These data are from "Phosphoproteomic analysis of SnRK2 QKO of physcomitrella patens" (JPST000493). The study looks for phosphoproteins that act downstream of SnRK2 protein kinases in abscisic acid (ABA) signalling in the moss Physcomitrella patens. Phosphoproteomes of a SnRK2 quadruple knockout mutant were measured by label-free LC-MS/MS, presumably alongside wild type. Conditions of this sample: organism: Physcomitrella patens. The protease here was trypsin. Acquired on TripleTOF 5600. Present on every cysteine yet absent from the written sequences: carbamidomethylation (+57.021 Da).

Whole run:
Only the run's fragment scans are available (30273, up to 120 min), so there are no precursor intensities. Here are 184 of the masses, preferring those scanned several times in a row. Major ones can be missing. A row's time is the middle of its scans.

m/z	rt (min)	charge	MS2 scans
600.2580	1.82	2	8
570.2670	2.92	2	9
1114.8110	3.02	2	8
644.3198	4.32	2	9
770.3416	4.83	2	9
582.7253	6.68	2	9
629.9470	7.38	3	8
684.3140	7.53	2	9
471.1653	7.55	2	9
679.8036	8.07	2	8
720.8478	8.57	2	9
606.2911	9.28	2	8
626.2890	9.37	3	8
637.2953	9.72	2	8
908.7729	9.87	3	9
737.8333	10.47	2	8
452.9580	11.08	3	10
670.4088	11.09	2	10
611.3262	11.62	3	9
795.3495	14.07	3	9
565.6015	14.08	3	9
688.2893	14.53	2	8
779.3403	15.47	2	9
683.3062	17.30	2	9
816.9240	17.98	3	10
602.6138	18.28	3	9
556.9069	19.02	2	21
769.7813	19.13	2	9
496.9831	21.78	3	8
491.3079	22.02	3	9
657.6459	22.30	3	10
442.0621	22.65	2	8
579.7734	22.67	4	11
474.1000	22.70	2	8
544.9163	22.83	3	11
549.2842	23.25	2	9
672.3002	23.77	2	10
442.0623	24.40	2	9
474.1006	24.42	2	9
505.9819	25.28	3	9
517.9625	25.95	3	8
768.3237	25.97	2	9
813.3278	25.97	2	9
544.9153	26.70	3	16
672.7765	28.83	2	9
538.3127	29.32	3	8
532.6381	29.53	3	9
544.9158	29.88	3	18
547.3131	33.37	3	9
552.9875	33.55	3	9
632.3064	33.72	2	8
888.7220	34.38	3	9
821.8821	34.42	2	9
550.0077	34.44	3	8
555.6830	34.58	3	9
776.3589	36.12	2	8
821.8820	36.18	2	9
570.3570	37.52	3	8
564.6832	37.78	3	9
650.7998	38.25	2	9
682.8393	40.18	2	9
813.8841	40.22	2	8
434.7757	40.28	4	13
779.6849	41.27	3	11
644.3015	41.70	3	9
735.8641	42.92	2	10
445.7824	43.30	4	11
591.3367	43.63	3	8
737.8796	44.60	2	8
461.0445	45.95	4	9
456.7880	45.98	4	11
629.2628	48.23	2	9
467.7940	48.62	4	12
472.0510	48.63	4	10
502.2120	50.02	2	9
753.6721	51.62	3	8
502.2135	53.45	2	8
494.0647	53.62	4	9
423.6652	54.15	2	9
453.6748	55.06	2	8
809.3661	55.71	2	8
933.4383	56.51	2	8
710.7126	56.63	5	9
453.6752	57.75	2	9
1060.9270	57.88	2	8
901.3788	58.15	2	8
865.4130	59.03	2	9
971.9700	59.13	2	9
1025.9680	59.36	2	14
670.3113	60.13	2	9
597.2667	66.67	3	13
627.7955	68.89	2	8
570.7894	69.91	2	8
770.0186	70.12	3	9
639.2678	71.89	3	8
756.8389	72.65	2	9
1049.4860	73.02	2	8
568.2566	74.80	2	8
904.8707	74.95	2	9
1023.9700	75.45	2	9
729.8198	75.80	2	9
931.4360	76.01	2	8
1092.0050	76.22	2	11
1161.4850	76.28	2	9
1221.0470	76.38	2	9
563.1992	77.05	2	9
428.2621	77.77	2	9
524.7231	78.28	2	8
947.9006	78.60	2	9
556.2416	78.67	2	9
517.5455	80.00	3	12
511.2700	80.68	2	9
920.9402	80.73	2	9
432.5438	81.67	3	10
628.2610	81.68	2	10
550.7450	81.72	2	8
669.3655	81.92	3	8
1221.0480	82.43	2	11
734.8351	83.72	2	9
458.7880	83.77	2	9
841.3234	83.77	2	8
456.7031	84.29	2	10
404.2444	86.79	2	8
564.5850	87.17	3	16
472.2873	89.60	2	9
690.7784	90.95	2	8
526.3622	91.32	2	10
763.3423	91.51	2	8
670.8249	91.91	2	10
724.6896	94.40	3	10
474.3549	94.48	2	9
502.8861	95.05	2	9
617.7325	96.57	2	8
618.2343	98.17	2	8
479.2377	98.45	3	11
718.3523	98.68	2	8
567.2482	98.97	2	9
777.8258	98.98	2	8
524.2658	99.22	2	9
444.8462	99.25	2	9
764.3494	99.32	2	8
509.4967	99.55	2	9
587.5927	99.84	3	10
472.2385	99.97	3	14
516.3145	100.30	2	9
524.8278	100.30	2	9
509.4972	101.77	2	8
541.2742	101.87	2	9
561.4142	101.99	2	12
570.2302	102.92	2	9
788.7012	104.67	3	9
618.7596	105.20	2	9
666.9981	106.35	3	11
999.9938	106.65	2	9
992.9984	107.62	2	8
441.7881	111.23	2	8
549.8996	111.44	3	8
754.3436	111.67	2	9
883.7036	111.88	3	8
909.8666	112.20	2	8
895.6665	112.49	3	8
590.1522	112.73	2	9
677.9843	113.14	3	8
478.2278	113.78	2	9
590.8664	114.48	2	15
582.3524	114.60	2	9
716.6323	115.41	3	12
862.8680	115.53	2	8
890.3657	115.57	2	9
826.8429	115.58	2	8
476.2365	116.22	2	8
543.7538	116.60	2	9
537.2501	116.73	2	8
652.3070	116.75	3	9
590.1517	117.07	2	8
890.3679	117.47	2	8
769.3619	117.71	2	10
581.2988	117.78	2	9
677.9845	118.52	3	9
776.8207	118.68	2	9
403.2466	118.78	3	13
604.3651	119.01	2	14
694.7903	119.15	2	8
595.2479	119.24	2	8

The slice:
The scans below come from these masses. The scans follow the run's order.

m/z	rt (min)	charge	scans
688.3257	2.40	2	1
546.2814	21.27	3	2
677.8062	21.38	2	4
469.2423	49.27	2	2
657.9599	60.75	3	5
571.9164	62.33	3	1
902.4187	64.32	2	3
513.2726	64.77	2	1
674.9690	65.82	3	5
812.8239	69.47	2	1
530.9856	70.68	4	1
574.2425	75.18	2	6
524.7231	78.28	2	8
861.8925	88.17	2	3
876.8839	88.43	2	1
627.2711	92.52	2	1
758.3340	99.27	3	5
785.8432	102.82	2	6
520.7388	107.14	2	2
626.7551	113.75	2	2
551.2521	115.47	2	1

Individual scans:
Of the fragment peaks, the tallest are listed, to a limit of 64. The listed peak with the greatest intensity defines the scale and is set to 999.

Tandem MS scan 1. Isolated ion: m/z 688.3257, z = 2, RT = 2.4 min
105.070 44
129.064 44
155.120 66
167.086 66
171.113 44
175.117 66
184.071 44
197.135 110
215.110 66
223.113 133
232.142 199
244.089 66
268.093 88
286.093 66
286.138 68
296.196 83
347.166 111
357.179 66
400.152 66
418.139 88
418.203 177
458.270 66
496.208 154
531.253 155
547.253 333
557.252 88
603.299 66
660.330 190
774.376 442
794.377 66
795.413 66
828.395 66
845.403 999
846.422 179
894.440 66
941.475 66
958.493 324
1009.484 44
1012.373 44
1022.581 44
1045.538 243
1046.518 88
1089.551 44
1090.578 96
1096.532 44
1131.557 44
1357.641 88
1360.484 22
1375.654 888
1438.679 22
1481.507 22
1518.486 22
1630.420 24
Peaks accounted for:
129.06: b2+
175.12: y1+
215.11: y2-NH3+
232.14: y2+
244.09: b3+
347.17: y3+
357.18: internal NIE
400.15: b5-H2O+
418.20: y4+
547.25: y5+
660.33: y6+
774.38: y7+
828.40: y8-NH3+
845.40: y8+
941.48: y9-NH3+
958.49: y9+
1045.54: y10+
Possible peptides:
- GADSSLANIEADGR | firm

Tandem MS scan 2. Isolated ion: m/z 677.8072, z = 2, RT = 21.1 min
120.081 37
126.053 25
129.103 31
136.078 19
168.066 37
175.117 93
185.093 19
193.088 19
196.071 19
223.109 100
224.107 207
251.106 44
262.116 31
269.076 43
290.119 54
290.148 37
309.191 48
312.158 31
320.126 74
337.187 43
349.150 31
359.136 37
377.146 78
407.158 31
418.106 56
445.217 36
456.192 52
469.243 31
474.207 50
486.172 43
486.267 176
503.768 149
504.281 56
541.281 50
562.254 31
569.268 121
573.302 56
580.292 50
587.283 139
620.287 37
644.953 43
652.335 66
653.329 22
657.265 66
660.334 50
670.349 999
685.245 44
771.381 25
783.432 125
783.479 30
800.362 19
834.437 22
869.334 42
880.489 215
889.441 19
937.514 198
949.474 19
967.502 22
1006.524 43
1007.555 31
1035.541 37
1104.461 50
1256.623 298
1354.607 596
Peaks accounted for:
136.08: imm(Y)
175.12: y1+
185.09: internal PS
223.11: a2+
251.11: b2+
290.15: y2+
312.16: internal PVD
320.13: b3-H3PO4+
377.15: b4-H3PO4+
418.11: b3+
469.24: y4-NH3+
474.21: b5-H3PO4+
486.27: y4+
503.77: y10-H3PO4++
573.30: y5+
587.28: b6-H3PO4+
652.34: y6-H2O+
653.33: y6-NH3+
670.35: y6+
771.38: b8-H3PO4+
783.43: y7+
869.33: b8+
880.49: y8+
937.51: y9+
967.50: b10-H3PO4+
1006.52: y10-H3PO4+
1354.61: precursor+
Possible peptides:
- SYS[Phospho]GPLPSPVDR | firm

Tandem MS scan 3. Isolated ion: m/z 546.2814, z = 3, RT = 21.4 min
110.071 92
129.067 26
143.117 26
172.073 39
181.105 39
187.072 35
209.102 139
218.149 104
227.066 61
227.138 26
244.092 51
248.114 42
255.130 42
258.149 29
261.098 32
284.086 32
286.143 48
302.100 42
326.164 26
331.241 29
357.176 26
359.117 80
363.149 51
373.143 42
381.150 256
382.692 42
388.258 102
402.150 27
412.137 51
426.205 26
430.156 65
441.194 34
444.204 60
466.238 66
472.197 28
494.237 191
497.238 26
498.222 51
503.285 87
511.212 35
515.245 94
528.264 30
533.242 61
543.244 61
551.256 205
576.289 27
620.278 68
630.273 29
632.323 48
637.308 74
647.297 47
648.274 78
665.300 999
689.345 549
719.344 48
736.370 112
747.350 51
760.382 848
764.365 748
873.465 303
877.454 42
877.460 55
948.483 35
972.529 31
Peaks accounted for:
110.07: imm(H)
129.07: internal AG
172.07: internal GN
181.11: a2+
187.07: internal GE
209.10: b2+
218.15: y2+
244.09: internal AGD
248.11: b3-H2O+
284.09: internal GED-H2O
302.10: internal GED
357.18: internal AGDL
359.12: internal GEDG
381.15: b4+
382.69: b8++
388.26: y4+
466.24: b10-NH3++
494.24: b5+
503.29: y5+
533.24: b6-H2O+
551.26: b6+
632.32: y6+
637.31: a7+
647.30: b7-H2O+
648.27: b7-NH3+
665.30: b7+
689.35: y7+
736.37: a8+
747.35: b8-NH3+
760.38: y8+
764.37: b8+
873.47: y9+
877.45: b9+
948.48: b10+
972.53: y10+
Possible peptides:
- HAGDLGNVIAGEDGIAK | firm

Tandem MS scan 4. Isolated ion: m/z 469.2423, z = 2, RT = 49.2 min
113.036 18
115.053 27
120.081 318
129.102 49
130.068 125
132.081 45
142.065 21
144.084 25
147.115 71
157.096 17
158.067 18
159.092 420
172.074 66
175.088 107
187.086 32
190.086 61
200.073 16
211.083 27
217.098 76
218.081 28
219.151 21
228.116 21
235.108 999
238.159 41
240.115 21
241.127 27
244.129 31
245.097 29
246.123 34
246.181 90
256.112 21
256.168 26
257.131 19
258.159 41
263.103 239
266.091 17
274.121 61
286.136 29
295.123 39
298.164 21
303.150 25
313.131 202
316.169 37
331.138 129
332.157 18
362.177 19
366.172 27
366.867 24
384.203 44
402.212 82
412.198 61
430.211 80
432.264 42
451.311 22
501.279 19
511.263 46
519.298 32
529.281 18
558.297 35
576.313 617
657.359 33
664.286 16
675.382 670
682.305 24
Peaks accounted for:
120.08: imm(F)
129.10: y1-H2O+
147.12: y1+
157.10: internal VG
159.09: imm(W)
235.11: a2+
244.13: internal VGS
245.10: b2-H2O+
246.12: internal SW-CO
246.18: y2+
263.10: b2+
274.12: internal SW
362.18: b3+
430.21: internal VGSW
432.26: y3+
501.28: y4-H2O+
519.30: y4+
558.30: y5-H2O+
576.31: y5+
657.36: y6-H2O+
675.38: y6+
Possible peptides:
- DFVGSWVK | firm

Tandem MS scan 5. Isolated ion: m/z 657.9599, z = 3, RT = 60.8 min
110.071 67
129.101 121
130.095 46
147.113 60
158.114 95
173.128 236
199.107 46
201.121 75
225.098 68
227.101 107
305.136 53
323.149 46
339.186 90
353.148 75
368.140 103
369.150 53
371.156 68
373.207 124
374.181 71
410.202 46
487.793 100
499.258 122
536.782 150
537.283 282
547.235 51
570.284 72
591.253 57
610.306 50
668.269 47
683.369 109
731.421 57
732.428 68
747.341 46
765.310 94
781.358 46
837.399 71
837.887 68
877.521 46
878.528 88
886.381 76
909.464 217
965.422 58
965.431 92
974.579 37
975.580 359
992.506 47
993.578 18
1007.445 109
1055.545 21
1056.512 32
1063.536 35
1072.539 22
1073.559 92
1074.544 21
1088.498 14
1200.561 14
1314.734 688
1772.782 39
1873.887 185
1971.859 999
Peaks accounted for:
110.07: imm(H)
129.10: y1-H2O+
147.11: y1+
173.13: a2+
201.12: b2+
323.15: internal HGQ
373.21: y3+
374.18: b7++
499.26: y5-H3PO4+
570.28: y6-H3PO4+
591.25: y16+++
610.31: b6+
668.27: y6+
683.37: y7-H3PO4+
747.34: b7+
781.36: y7+
837.40: y16-H3PO4++
886.38: y16++
909.46: y9-H3PO4+
965.42: b9+
1007.45: y9+
1056.51: y10-H3PO4+
1971.86: precursor+
Possible peptides:
- TVSHGQHAM[Oxidation]PELAGS[Phospho]PEK | firm

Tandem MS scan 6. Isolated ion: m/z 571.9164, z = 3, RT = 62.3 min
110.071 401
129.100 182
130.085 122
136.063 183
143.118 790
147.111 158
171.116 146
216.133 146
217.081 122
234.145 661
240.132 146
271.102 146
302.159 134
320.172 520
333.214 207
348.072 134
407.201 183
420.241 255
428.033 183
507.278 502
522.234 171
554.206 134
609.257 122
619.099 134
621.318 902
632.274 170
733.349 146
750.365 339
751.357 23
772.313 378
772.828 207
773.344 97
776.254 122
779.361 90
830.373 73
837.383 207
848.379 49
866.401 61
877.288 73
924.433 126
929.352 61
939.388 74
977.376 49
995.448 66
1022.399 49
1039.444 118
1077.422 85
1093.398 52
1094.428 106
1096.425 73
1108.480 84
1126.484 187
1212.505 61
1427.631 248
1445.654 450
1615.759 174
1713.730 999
Peaks accounted for:
110.07: imm(H)
129.10: y1-H2O+
130.09: y1-NH3+
143.12: a2+
147.11: y1+
171.12: b2+
216.13: y2-H2O+
217.08: internal SE
234.15: y2+
240.13: b3-H3PO4+
302.16: y6-H2O++
333.21: y3+
420.24: y4+
507.28: y5+
621.32: y6+
632.27: y12++
733.35: y7-NH3+
750.37: y7+
772.31: y14++
779.36: b8-H3PO4+
837.38: y8+
866.40: b9-H3PO4+
924.43: y9+
995.45: b10-H3PO4+
1039.44: y10+
1093.40: b10+
1108.48: y11-H2O+
1126.48: y11+
1445.65: y14-H3PO4+
1713.73: precursor+
Possible peptides:
- AVS[Phospho]IHSDSSENSSVSK | firm

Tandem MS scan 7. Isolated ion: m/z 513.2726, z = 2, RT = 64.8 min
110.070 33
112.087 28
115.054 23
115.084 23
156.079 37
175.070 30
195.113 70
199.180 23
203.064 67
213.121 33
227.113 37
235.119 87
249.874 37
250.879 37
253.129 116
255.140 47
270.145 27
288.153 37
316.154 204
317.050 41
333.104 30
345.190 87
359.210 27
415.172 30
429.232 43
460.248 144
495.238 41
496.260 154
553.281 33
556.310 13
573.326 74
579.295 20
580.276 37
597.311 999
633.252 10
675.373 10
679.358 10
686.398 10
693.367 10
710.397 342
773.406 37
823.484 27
Peaks accounted for:
110.07: imm(H)
112.09: imm(R-NH3)
156.08: y1+
175.07: a2+
203.06: b2+
235.12: y2-H2O+
253.13: y2+
288.15: a3+
316.15: b3+
345.19: internal TSR
429.23: b4+
496.26: y4+
579.30: y5-H2O+
580.28: y5-NH3+
597.31: y5+
693.37: y6-NH3+
710.40: y6+
773.41: b7+
823.48: y7+
Possible peptides:
- SDLITSRPH | firm

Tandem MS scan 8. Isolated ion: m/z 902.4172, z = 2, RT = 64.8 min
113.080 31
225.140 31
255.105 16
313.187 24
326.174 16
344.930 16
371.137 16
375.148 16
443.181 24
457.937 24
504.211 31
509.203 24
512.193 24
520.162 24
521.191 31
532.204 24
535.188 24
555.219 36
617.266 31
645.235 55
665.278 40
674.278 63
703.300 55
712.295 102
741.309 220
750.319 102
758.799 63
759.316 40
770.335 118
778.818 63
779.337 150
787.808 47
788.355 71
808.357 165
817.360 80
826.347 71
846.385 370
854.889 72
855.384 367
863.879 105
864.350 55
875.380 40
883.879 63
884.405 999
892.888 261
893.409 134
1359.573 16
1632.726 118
Peaks accounted for: nothing assigned
Possible peptides: unassigned

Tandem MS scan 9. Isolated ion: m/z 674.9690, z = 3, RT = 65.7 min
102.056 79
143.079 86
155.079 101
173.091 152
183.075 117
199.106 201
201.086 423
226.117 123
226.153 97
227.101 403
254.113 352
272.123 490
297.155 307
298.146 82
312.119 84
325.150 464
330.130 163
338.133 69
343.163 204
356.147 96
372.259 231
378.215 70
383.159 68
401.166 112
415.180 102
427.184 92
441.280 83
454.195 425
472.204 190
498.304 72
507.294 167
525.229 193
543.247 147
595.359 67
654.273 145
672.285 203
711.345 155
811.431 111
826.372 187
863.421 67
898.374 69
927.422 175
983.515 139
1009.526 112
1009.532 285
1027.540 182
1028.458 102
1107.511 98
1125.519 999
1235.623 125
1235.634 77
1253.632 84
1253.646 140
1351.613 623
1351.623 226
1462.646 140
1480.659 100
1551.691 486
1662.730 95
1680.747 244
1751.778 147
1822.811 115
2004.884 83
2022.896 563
Peaks accounted for:
102.06: a1+
173.09: a2+
183.08: b2-H2O+
199.11: internal PT
201.09: b2+
226.15: internal PK
227.10: internal EP
254.11: b3-H2O+
272.12: b3+
312.12: internal EAE-H2O
325.15: b4-H2O+
330.13: internal EAE
338.13: internal EPE-H2O
343.16: b4+
356.15: internal EPE
372.26: y3+
401.17: internal AEAE
415.18: internal PTTD
427.18: internal EAEP
441.28: y4-H3PO4+
454.20: b5-H2O+
472.20: b5+
525.23: b6-H2O+
543.25: b6+
654.27: b7-H2O+
672.29: b7+
711.35: y6+
826.37: y7+
898.37: b9+
927.42: y8+
1027.54: y10-H3PO4+
1028.46: y9+
1107.51: y10-H2O+
1125.52: y10+
1253.63: y12-H3PO4+
1351.61: y12+
1462.65: y13-H2O+
1480.66: y13+
1551.69: y14+
1662.73: y15-H2O+
1680.75: y15+
1751.78: y16+
1822.81: y17+
2022.90: precursor+
Possible peptides:
- EAAAEAEPEPTTDATS[Phospho]PKK | firm

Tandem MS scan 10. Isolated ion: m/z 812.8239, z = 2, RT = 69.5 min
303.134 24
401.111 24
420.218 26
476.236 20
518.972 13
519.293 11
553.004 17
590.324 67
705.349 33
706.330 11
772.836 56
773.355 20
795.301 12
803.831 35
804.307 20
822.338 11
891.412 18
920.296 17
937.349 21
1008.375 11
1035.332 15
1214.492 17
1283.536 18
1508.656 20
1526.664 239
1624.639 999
Peaks accounted for:
420.22: y4+
519.29: y5+
590.32: y6+
705.35: y7+
804.31: precursor-NH3++
891.41: y9+
920.30: b7+
937.35: b8-H3PO4+
1008.38: b9-H3PO4+
1035.33: b8+
1214.49: y11+
1283.54: y12-H3PO4+
1624.64: precursor+
Possible peptides:
- SRS[Phospho]YCADDAVGTSR | fair
- S[Phospho]RSYCADDAVGTSR | speculative
The fragments leave the site open.

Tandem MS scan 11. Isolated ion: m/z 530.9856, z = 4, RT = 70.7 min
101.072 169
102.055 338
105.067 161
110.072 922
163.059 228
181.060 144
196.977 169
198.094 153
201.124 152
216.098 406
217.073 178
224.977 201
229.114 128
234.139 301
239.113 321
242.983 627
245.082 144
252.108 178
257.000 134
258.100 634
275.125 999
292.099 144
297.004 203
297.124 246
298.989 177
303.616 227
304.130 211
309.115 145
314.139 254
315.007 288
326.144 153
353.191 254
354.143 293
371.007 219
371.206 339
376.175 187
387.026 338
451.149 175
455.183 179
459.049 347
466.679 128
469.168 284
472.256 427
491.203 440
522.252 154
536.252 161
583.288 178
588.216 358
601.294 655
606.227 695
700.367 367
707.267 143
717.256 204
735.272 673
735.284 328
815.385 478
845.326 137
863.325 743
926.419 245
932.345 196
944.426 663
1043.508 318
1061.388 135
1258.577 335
Peaks accounted for:
101.07: imm(Q)
102.06: imm(E)
110.07: imm(H)
216.10: internal QS
239.11: internal HT
275.13: b2+
303.62: b5++
326.14: internal THS
353.19: y3-H2O+
354.14: internal HTD
371.21: y3+
376.18: b3+
466.68: b8-H2O++
469.17: internal HTDD
472.26: y4+
491.20: b4+
522.25: y9++
583.29: y5-H2O+
588.22: b5-H2O+
601.29: y5+
606.23: b5+
700.37: y6+
717.26: b6-H2O+
735.27: b6+
815.39: y7+
845.33: b7-H2O+
863.33: b7+
926.42: y8-H2O+
932.35: b8-H2O+
944.43: y8+
1043.51: y9+
1061.39: b9-NH3+
1258.58: y11+
Possible peptides:
- HHTDDEQSQVEDVETHSK | firm

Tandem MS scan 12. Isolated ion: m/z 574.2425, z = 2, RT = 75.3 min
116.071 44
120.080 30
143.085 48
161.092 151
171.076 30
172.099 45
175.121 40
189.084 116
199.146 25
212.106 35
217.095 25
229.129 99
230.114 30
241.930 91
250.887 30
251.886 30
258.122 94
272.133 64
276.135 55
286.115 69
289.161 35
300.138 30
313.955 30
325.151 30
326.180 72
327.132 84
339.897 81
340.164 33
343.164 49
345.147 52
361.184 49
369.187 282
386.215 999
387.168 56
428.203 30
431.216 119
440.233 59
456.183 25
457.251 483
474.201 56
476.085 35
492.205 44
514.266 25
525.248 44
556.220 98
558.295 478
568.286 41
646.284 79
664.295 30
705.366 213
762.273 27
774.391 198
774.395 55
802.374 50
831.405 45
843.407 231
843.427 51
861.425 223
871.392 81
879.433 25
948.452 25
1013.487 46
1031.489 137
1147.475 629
Peaks accounted for:
120.08: imm(F)
161.09: a2+
171.08: b2-H2O+
175.12: y1+
189.08: b2+
229.13: y5++
272.13: y3-NH3+
289.16: y3+
369.19: y4-NH3+
386.22: y4+
431.22: y9-H3PO4++
457.25: y5+
492.21: b5-H3PO4+
525.25: precursor-H3PO4++
558.30: y6+
664.30: b7-H3PO4+
705.37: y7+
762.27: b7+
774.39: y8-H3PO4+
861.43: y9-H3PO4+
948.45: y10-H3PO4+
1147.48: precursor+
Possible peptides:
- TSSS[Phospho]FTAPGGR | good

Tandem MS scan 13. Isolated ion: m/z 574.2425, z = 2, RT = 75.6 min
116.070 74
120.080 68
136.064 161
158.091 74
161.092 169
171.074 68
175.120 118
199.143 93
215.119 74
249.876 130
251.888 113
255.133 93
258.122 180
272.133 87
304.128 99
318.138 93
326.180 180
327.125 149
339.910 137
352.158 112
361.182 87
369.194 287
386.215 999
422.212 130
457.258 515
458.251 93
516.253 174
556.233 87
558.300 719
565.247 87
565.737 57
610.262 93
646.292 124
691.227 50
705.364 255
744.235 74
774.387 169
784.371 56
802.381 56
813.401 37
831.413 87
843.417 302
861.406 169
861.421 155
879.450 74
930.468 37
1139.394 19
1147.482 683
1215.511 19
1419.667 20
Same precursor as scan 12 and at about the same time. Recurring here: that scan's y1+, y4+, y5+, y6+ and y7+.
Peaks accounted for:
120.08: imm(F)
158.09: y1-NH3+
161.09: a2+
171.07: b2-H2O+
175.12: y1+
272.13: y3-NH3+
369.19: y4-NH3+
386.22: y4+
457.26: y5+
558.30: y6+
565.25: precursor-H2O++
565.74: precursor-NH3++
691.23: b6+
705.36: y7+
774.39: y8-H3PO4+
861.42: y9-H3PO4+
1147.48: precursor+
Possible peptides:
- TSSS[Phospho]FTAPGGR | good
- TSS[Phospho]SFTAPGGR | speculative
The fragments leave the site open.

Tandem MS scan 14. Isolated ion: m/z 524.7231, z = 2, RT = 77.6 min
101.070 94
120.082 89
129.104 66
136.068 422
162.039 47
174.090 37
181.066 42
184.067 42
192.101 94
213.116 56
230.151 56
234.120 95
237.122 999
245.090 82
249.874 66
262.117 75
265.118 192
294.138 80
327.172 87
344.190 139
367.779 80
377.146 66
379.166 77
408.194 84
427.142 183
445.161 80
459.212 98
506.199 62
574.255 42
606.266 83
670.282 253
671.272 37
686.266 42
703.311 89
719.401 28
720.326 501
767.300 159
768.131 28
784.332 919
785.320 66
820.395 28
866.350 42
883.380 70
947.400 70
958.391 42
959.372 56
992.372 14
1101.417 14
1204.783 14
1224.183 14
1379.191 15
Peaks accounted for:
120.08: imm(F)
129.10: y1-H2O+
230.15: y2-CH4SO+
237.12: a2+
262.12: y4++
265.12: b2+
377.15: internal NFD
379.17: b3+
408.19: y3+
506.20: y4-NH3+
670.28: y5+
767.30: y6-NH3+
784.33: y6+
947.40: y7+
Possible peptides:
- TYNFDNM[Oxidation]K | firm

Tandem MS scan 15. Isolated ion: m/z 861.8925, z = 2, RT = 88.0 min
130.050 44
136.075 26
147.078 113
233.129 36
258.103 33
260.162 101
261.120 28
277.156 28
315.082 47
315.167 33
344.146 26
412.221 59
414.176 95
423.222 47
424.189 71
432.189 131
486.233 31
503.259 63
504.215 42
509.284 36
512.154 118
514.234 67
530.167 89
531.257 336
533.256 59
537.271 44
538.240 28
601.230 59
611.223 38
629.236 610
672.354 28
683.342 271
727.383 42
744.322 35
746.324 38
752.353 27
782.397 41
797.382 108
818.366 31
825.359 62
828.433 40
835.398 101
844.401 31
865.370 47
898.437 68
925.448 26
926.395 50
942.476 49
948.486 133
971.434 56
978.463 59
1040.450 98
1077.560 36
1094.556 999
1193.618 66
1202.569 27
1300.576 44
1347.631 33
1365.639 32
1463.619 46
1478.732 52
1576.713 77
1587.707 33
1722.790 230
Peaks accounted for:
130.05: y1-NH3+
136.08: imm(Y)
147.08: y1+
260.16: y2+
277.16: internal YI
315.17: internal SQV
412.22: internal SQVP
423.22: y3+
424.19: internal PYY
432.19: b4-H3PO4+
512.15: b4-H2O+
530.17: b4+
531.26: b5-H3PO4+
537.27: internal PYYI
611.22: b5-H2O+
629.24: b5+
683.34: y5+
727.38: b7-H3PO4+
797.38: y6+
825.36: b7+
828.43: b8-H3PO4+
898.44: y7+
926.40: b8+
942.48: b9-H3PO4+
1040.45: b9+
1094.56: y9+
1193.62: y10+
1202.57: b11-H3PO4+
1300.58: b11+
1365.64: b12-H3PO4+
1463.62: b12+
1478.73: b13-H3PO4+
1576.71: b13+
1722.79: precursor+
Possible peptides:
- S[Phospho]FSQVPVTNPYYIQ | fair
- SFS[Phospho]QVPVTNPYYIQ | speculative
The fragments leave the site open.

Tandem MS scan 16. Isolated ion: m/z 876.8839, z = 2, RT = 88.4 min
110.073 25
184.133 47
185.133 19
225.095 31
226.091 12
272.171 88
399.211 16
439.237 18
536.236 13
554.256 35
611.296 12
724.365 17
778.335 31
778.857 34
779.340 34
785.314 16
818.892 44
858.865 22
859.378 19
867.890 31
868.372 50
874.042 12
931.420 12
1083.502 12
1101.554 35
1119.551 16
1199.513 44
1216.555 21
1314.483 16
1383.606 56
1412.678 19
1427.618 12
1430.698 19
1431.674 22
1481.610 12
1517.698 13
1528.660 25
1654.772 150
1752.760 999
Peaks accounted for:
110.07: imm(H)
225.10: b2+
272.17: y2+
439.24: b4+
536.24: b5-H2O+
554.26: b5+
724.37: b7+
867.89: precursor-H2O++
868.37: precursor-NH3++
931.42: y10-H3PO4+
1199.51: y12+
1216.56: y13-H3PO4+
1383.61: b15-H3PO4+
1427.62: y14+
1430.70: y15-H3PO4+
1481.61: b15+
1517.70: y16-H3PO4+
1528.66: y15+
1752.76: precursor+
Possible peptides:
- HSTLDGLSNSSASGS[Phospho]PR | tentative
- HSTLDGLSNSSAS[Phospho]GSPR | speculative
- HSTLDGLS[Phospho]NSSASGSPR | speculative
- HSTLDGLSNSS[Phospho]ASGSPR | speculative
The fragments leave the site open.

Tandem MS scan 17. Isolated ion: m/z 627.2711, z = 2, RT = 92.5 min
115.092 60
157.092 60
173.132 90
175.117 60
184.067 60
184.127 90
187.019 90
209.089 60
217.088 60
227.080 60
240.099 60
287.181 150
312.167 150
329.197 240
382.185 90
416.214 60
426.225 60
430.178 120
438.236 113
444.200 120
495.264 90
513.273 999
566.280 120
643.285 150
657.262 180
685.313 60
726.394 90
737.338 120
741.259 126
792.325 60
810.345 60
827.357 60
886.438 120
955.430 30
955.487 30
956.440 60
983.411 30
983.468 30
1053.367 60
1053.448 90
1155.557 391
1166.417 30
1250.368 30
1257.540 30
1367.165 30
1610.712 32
Peaks accounted for:
173.13: a2+
175.12: y1+
312.17: y3-NH3+
329.20: y3+
430.18: b4-H3PO4+
495.26: y5-H2O+
513.27: y5+
643.29: b6-H3PO4+
726.39: y7+
741.26: b6+
827.36: b8-H3PO4+
955.43: y9-H3PO4+
Possible peptides:
- SLS[Phospho]CVNPSPGR | tentative
- S[Phospho]LSCVNPSPGR | tentative
The fragments leave the site open.

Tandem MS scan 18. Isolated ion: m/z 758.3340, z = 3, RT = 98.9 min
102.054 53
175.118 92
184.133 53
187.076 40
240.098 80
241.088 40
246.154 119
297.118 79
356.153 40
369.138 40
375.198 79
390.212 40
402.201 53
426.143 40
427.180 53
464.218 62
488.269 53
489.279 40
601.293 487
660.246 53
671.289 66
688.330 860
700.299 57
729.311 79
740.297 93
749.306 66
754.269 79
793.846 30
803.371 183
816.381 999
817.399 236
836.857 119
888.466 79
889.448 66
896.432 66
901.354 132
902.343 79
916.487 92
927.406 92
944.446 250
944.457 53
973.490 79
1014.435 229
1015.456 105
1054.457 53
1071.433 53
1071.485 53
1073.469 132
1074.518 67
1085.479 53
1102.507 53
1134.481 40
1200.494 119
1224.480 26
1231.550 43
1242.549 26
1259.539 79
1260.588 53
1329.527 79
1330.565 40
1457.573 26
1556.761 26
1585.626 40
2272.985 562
Peaks accounted for:
102.05: imm(E)
175.12: y1+
246.15: y2+
375.20: y3+
402.20: b7-H3PO4++
427.18: internal PEEA
464.22: y9-NH3++
488.27: b4-H3PO4+
601.29: y5+
671.29: y6-NH3+
688.33: y6+
729.31: b12++
749.31: b13-NH3++
803.37: b7-H3PO4+
816.38: y8+
836.86: b15++
901.35: b7+
927.41: y9-NH3+
944.45: y9+
973.49: b9-H3PO4+
1014.44: b8+
1073.47: y10+
1102.51: b10-H3PO4+
1200.49: b10+
1231.55: b11-H3PO4+
1259.54: y12+
1329.53: b11+
2272.99: precursor+
Possible peptides:
- RVYS[Phospho]NSNLGEEQGASPEEAR | tentative
- RVYSNS[Phospho]NLGEEQGASPEEAR | tentative
The fragments leave the site open.

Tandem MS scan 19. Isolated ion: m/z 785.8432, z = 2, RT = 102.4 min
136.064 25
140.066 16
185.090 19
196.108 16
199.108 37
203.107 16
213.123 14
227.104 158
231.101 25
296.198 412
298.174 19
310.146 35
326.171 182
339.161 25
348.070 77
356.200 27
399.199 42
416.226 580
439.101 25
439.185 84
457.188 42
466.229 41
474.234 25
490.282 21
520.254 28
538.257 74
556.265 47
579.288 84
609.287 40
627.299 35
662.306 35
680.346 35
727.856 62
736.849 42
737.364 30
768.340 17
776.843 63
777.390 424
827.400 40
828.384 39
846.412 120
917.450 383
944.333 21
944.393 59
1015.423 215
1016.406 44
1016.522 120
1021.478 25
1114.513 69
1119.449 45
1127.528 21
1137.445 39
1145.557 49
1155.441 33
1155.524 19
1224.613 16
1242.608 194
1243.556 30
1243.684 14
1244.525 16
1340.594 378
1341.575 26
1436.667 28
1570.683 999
Peaks accounted for:
199.11: internal TP
227.10: internal PE
231.10: b2+
310.15: b3-H2O+
326.17: internal PEV
399.20: y4-NH3+
416.23: y4+
439.19: b4-H2O+
457.19: b4+
538.26: b5-H2O+
556.27: b5+
579.29: y5+
609.29: b6-H2O+
627.30: b6+
680.35: y6+
736.85: precursor-H3PO4++
776.84: precursor-H2O++
777.39: y7+
846.41: y8-H3PO4+
917.45: y9-H3PO4+
944.39: y8+
1015.42: y9+
1016.52: y10-H3PO4+
1114.51: y10+
1137.45: b10-H2O+
1145.56: y11-H3PO4+
1155.44: b10+
1242.61: y12-H3PO4+
1243.56: y11+
1340.59: y12+
1570.68: precursor+
Possible peptides:
- ETPEVAS[Phospho]PTYPSGR | firm

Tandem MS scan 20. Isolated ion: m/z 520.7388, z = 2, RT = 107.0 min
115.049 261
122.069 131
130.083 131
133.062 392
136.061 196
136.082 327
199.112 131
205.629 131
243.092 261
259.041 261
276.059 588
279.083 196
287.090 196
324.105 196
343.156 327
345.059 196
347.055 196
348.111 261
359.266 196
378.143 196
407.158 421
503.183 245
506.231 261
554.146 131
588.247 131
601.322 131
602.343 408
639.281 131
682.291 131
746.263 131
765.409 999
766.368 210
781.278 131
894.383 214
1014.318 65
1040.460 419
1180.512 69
Peaks accounted for:
130.08: y1-NH3+
276.06: b2+
359.27: y3+
554.15: b4+
602.34: y5+
765.41: y6+
781.28: b6+
894.38: b7+
1040.46: precursor+
Possible peptides:
- DCYDQVLK | firm

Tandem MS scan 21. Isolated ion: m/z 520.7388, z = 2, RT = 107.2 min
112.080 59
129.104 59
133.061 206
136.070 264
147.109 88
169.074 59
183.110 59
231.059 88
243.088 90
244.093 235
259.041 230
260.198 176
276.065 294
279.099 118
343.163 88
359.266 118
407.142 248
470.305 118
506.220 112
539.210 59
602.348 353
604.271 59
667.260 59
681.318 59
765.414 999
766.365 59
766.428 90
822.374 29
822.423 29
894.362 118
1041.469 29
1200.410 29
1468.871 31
The same precursor as scan 20 and at about the same time. Recurring here: that scan's b2+, b7+, y3+, y5+ and y6+.
Peaks accounted for:
244.09: internal DQ
260.20: y2+
276.07: b2+
279.10: internal YD
343.16: internal DQV
359.27: y3+
470.31: y4-NH3+
602.35: y5+
765.41: y6+
894.36: b7+
Possible peptides:
- DCYDQVLK | firm

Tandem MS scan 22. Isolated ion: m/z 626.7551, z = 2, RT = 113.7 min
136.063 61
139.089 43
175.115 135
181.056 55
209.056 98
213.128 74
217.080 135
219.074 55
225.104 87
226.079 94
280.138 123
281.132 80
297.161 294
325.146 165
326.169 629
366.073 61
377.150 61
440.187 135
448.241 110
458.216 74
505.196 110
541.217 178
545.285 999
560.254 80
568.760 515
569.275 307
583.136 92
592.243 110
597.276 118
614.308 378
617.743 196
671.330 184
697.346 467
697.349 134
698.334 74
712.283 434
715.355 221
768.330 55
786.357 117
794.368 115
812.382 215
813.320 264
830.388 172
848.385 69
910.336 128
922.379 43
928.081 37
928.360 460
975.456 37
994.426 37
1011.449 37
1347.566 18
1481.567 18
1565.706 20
Peaks accounted for:
175.12: y1+
209.06: b2-NH3+
217.08: internal DT
226.08: b2+
297.16: a3+
325.15: b3+
448.24: y3+
541.22: b5+
545.29: y4+
614.31: y5-H3PO4+
617.74: precursor-H2O++
712.28: y5+
715.36: y6-H3PO4+
813.32: y6+
830.39: y7-H3PO4+
910.34: y7-H2O+
928.36: y7+
Possible peptides:
- [Gln->pyro-Glu]-QNVDTS[Phospho]PCLR | firm

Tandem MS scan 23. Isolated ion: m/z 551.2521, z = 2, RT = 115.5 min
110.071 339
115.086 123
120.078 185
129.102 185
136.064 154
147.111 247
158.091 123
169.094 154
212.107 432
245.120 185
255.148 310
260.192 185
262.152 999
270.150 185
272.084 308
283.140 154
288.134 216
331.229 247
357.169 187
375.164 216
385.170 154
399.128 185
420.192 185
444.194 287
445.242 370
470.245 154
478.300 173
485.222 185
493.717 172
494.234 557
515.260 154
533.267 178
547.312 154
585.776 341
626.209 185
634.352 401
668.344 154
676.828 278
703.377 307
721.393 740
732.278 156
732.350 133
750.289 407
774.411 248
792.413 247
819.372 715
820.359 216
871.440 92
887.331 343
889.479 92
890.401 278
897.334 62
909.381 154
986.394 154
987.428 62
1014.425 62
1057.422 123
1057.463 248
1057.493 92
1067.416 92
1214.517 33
Peaks accounted for:
120.08: imm(F)
129.10: y1-H2O+
147.11: y1+
212.11: b3+
260.19: y2+
283.14: b4+
331.23: y3+
445.24: y9-H3PO4++
478.30: y4+
485.22: y9-H2O++
494.23: y9++
634.35: y6-H3PO4+
721.39: y7-H3PO4+
792.41: y8-H3PO4+
819.37: y7+
889.48: y9-H3PO4+
890.40: y8+
Possible peptides:
- GGPASSS[Phospho]FAIK | tentative
- GGPASS[Phospho]SFAIK | tentative
The fragments leave the site open.

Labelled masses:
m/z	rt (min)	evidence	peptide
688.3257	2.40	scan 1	GADSSLANIEADGR
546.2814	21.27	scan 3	HAGDLGNVIAGEDGIAK
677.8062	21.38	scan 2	SYS[Phospho]GPLPSPVDR
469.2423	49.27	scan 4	DFVGSWVK
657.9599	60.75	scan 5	TVSHGQHAM[Oxidation]PELAGS[Phospho]PEK
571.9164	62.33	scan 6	AVS[Phospho]IHSDSSENSSVSK
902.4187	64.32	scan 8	unlabelled
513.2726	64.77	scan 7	SDLITSRPH
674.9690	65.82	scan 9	EAAAEAEPEPTTDATS[Phospho]PKK
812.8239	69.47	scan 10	SRS[Phospho]YCADDAVGTSR (site uncertain)
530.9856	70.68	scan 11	HHTDDEQSQVEDVETHSK
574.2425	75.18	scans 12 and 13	TSSS[Phospho]FTAPGGR
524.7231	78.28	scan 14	TYNFDNM[Oxidation]K
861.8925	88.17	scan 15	S[Phospho]FSQVPVTNPYYIQ (site uncertain)
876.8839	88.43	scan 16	HSTLDGLSNSSASGS[Phospho]PR (uncertain)
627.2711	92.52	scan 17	SLS[Phospho]CVNPSPGR (site uncertain)
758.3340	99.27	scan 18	RVYS[Phospho]NSNLGEEQGASPEEAR (site uncertain)
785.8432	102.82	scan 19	ETPEVAS[Phospho]PTYPSGR
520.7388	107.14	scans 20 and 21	DCYDQVLK
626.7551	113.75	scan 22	[Gln->pyro-Glu]-QNVDTS[Phospho]PCLR
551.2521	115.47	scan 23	GGPASSS[Phospho]FAIK (site uncertain)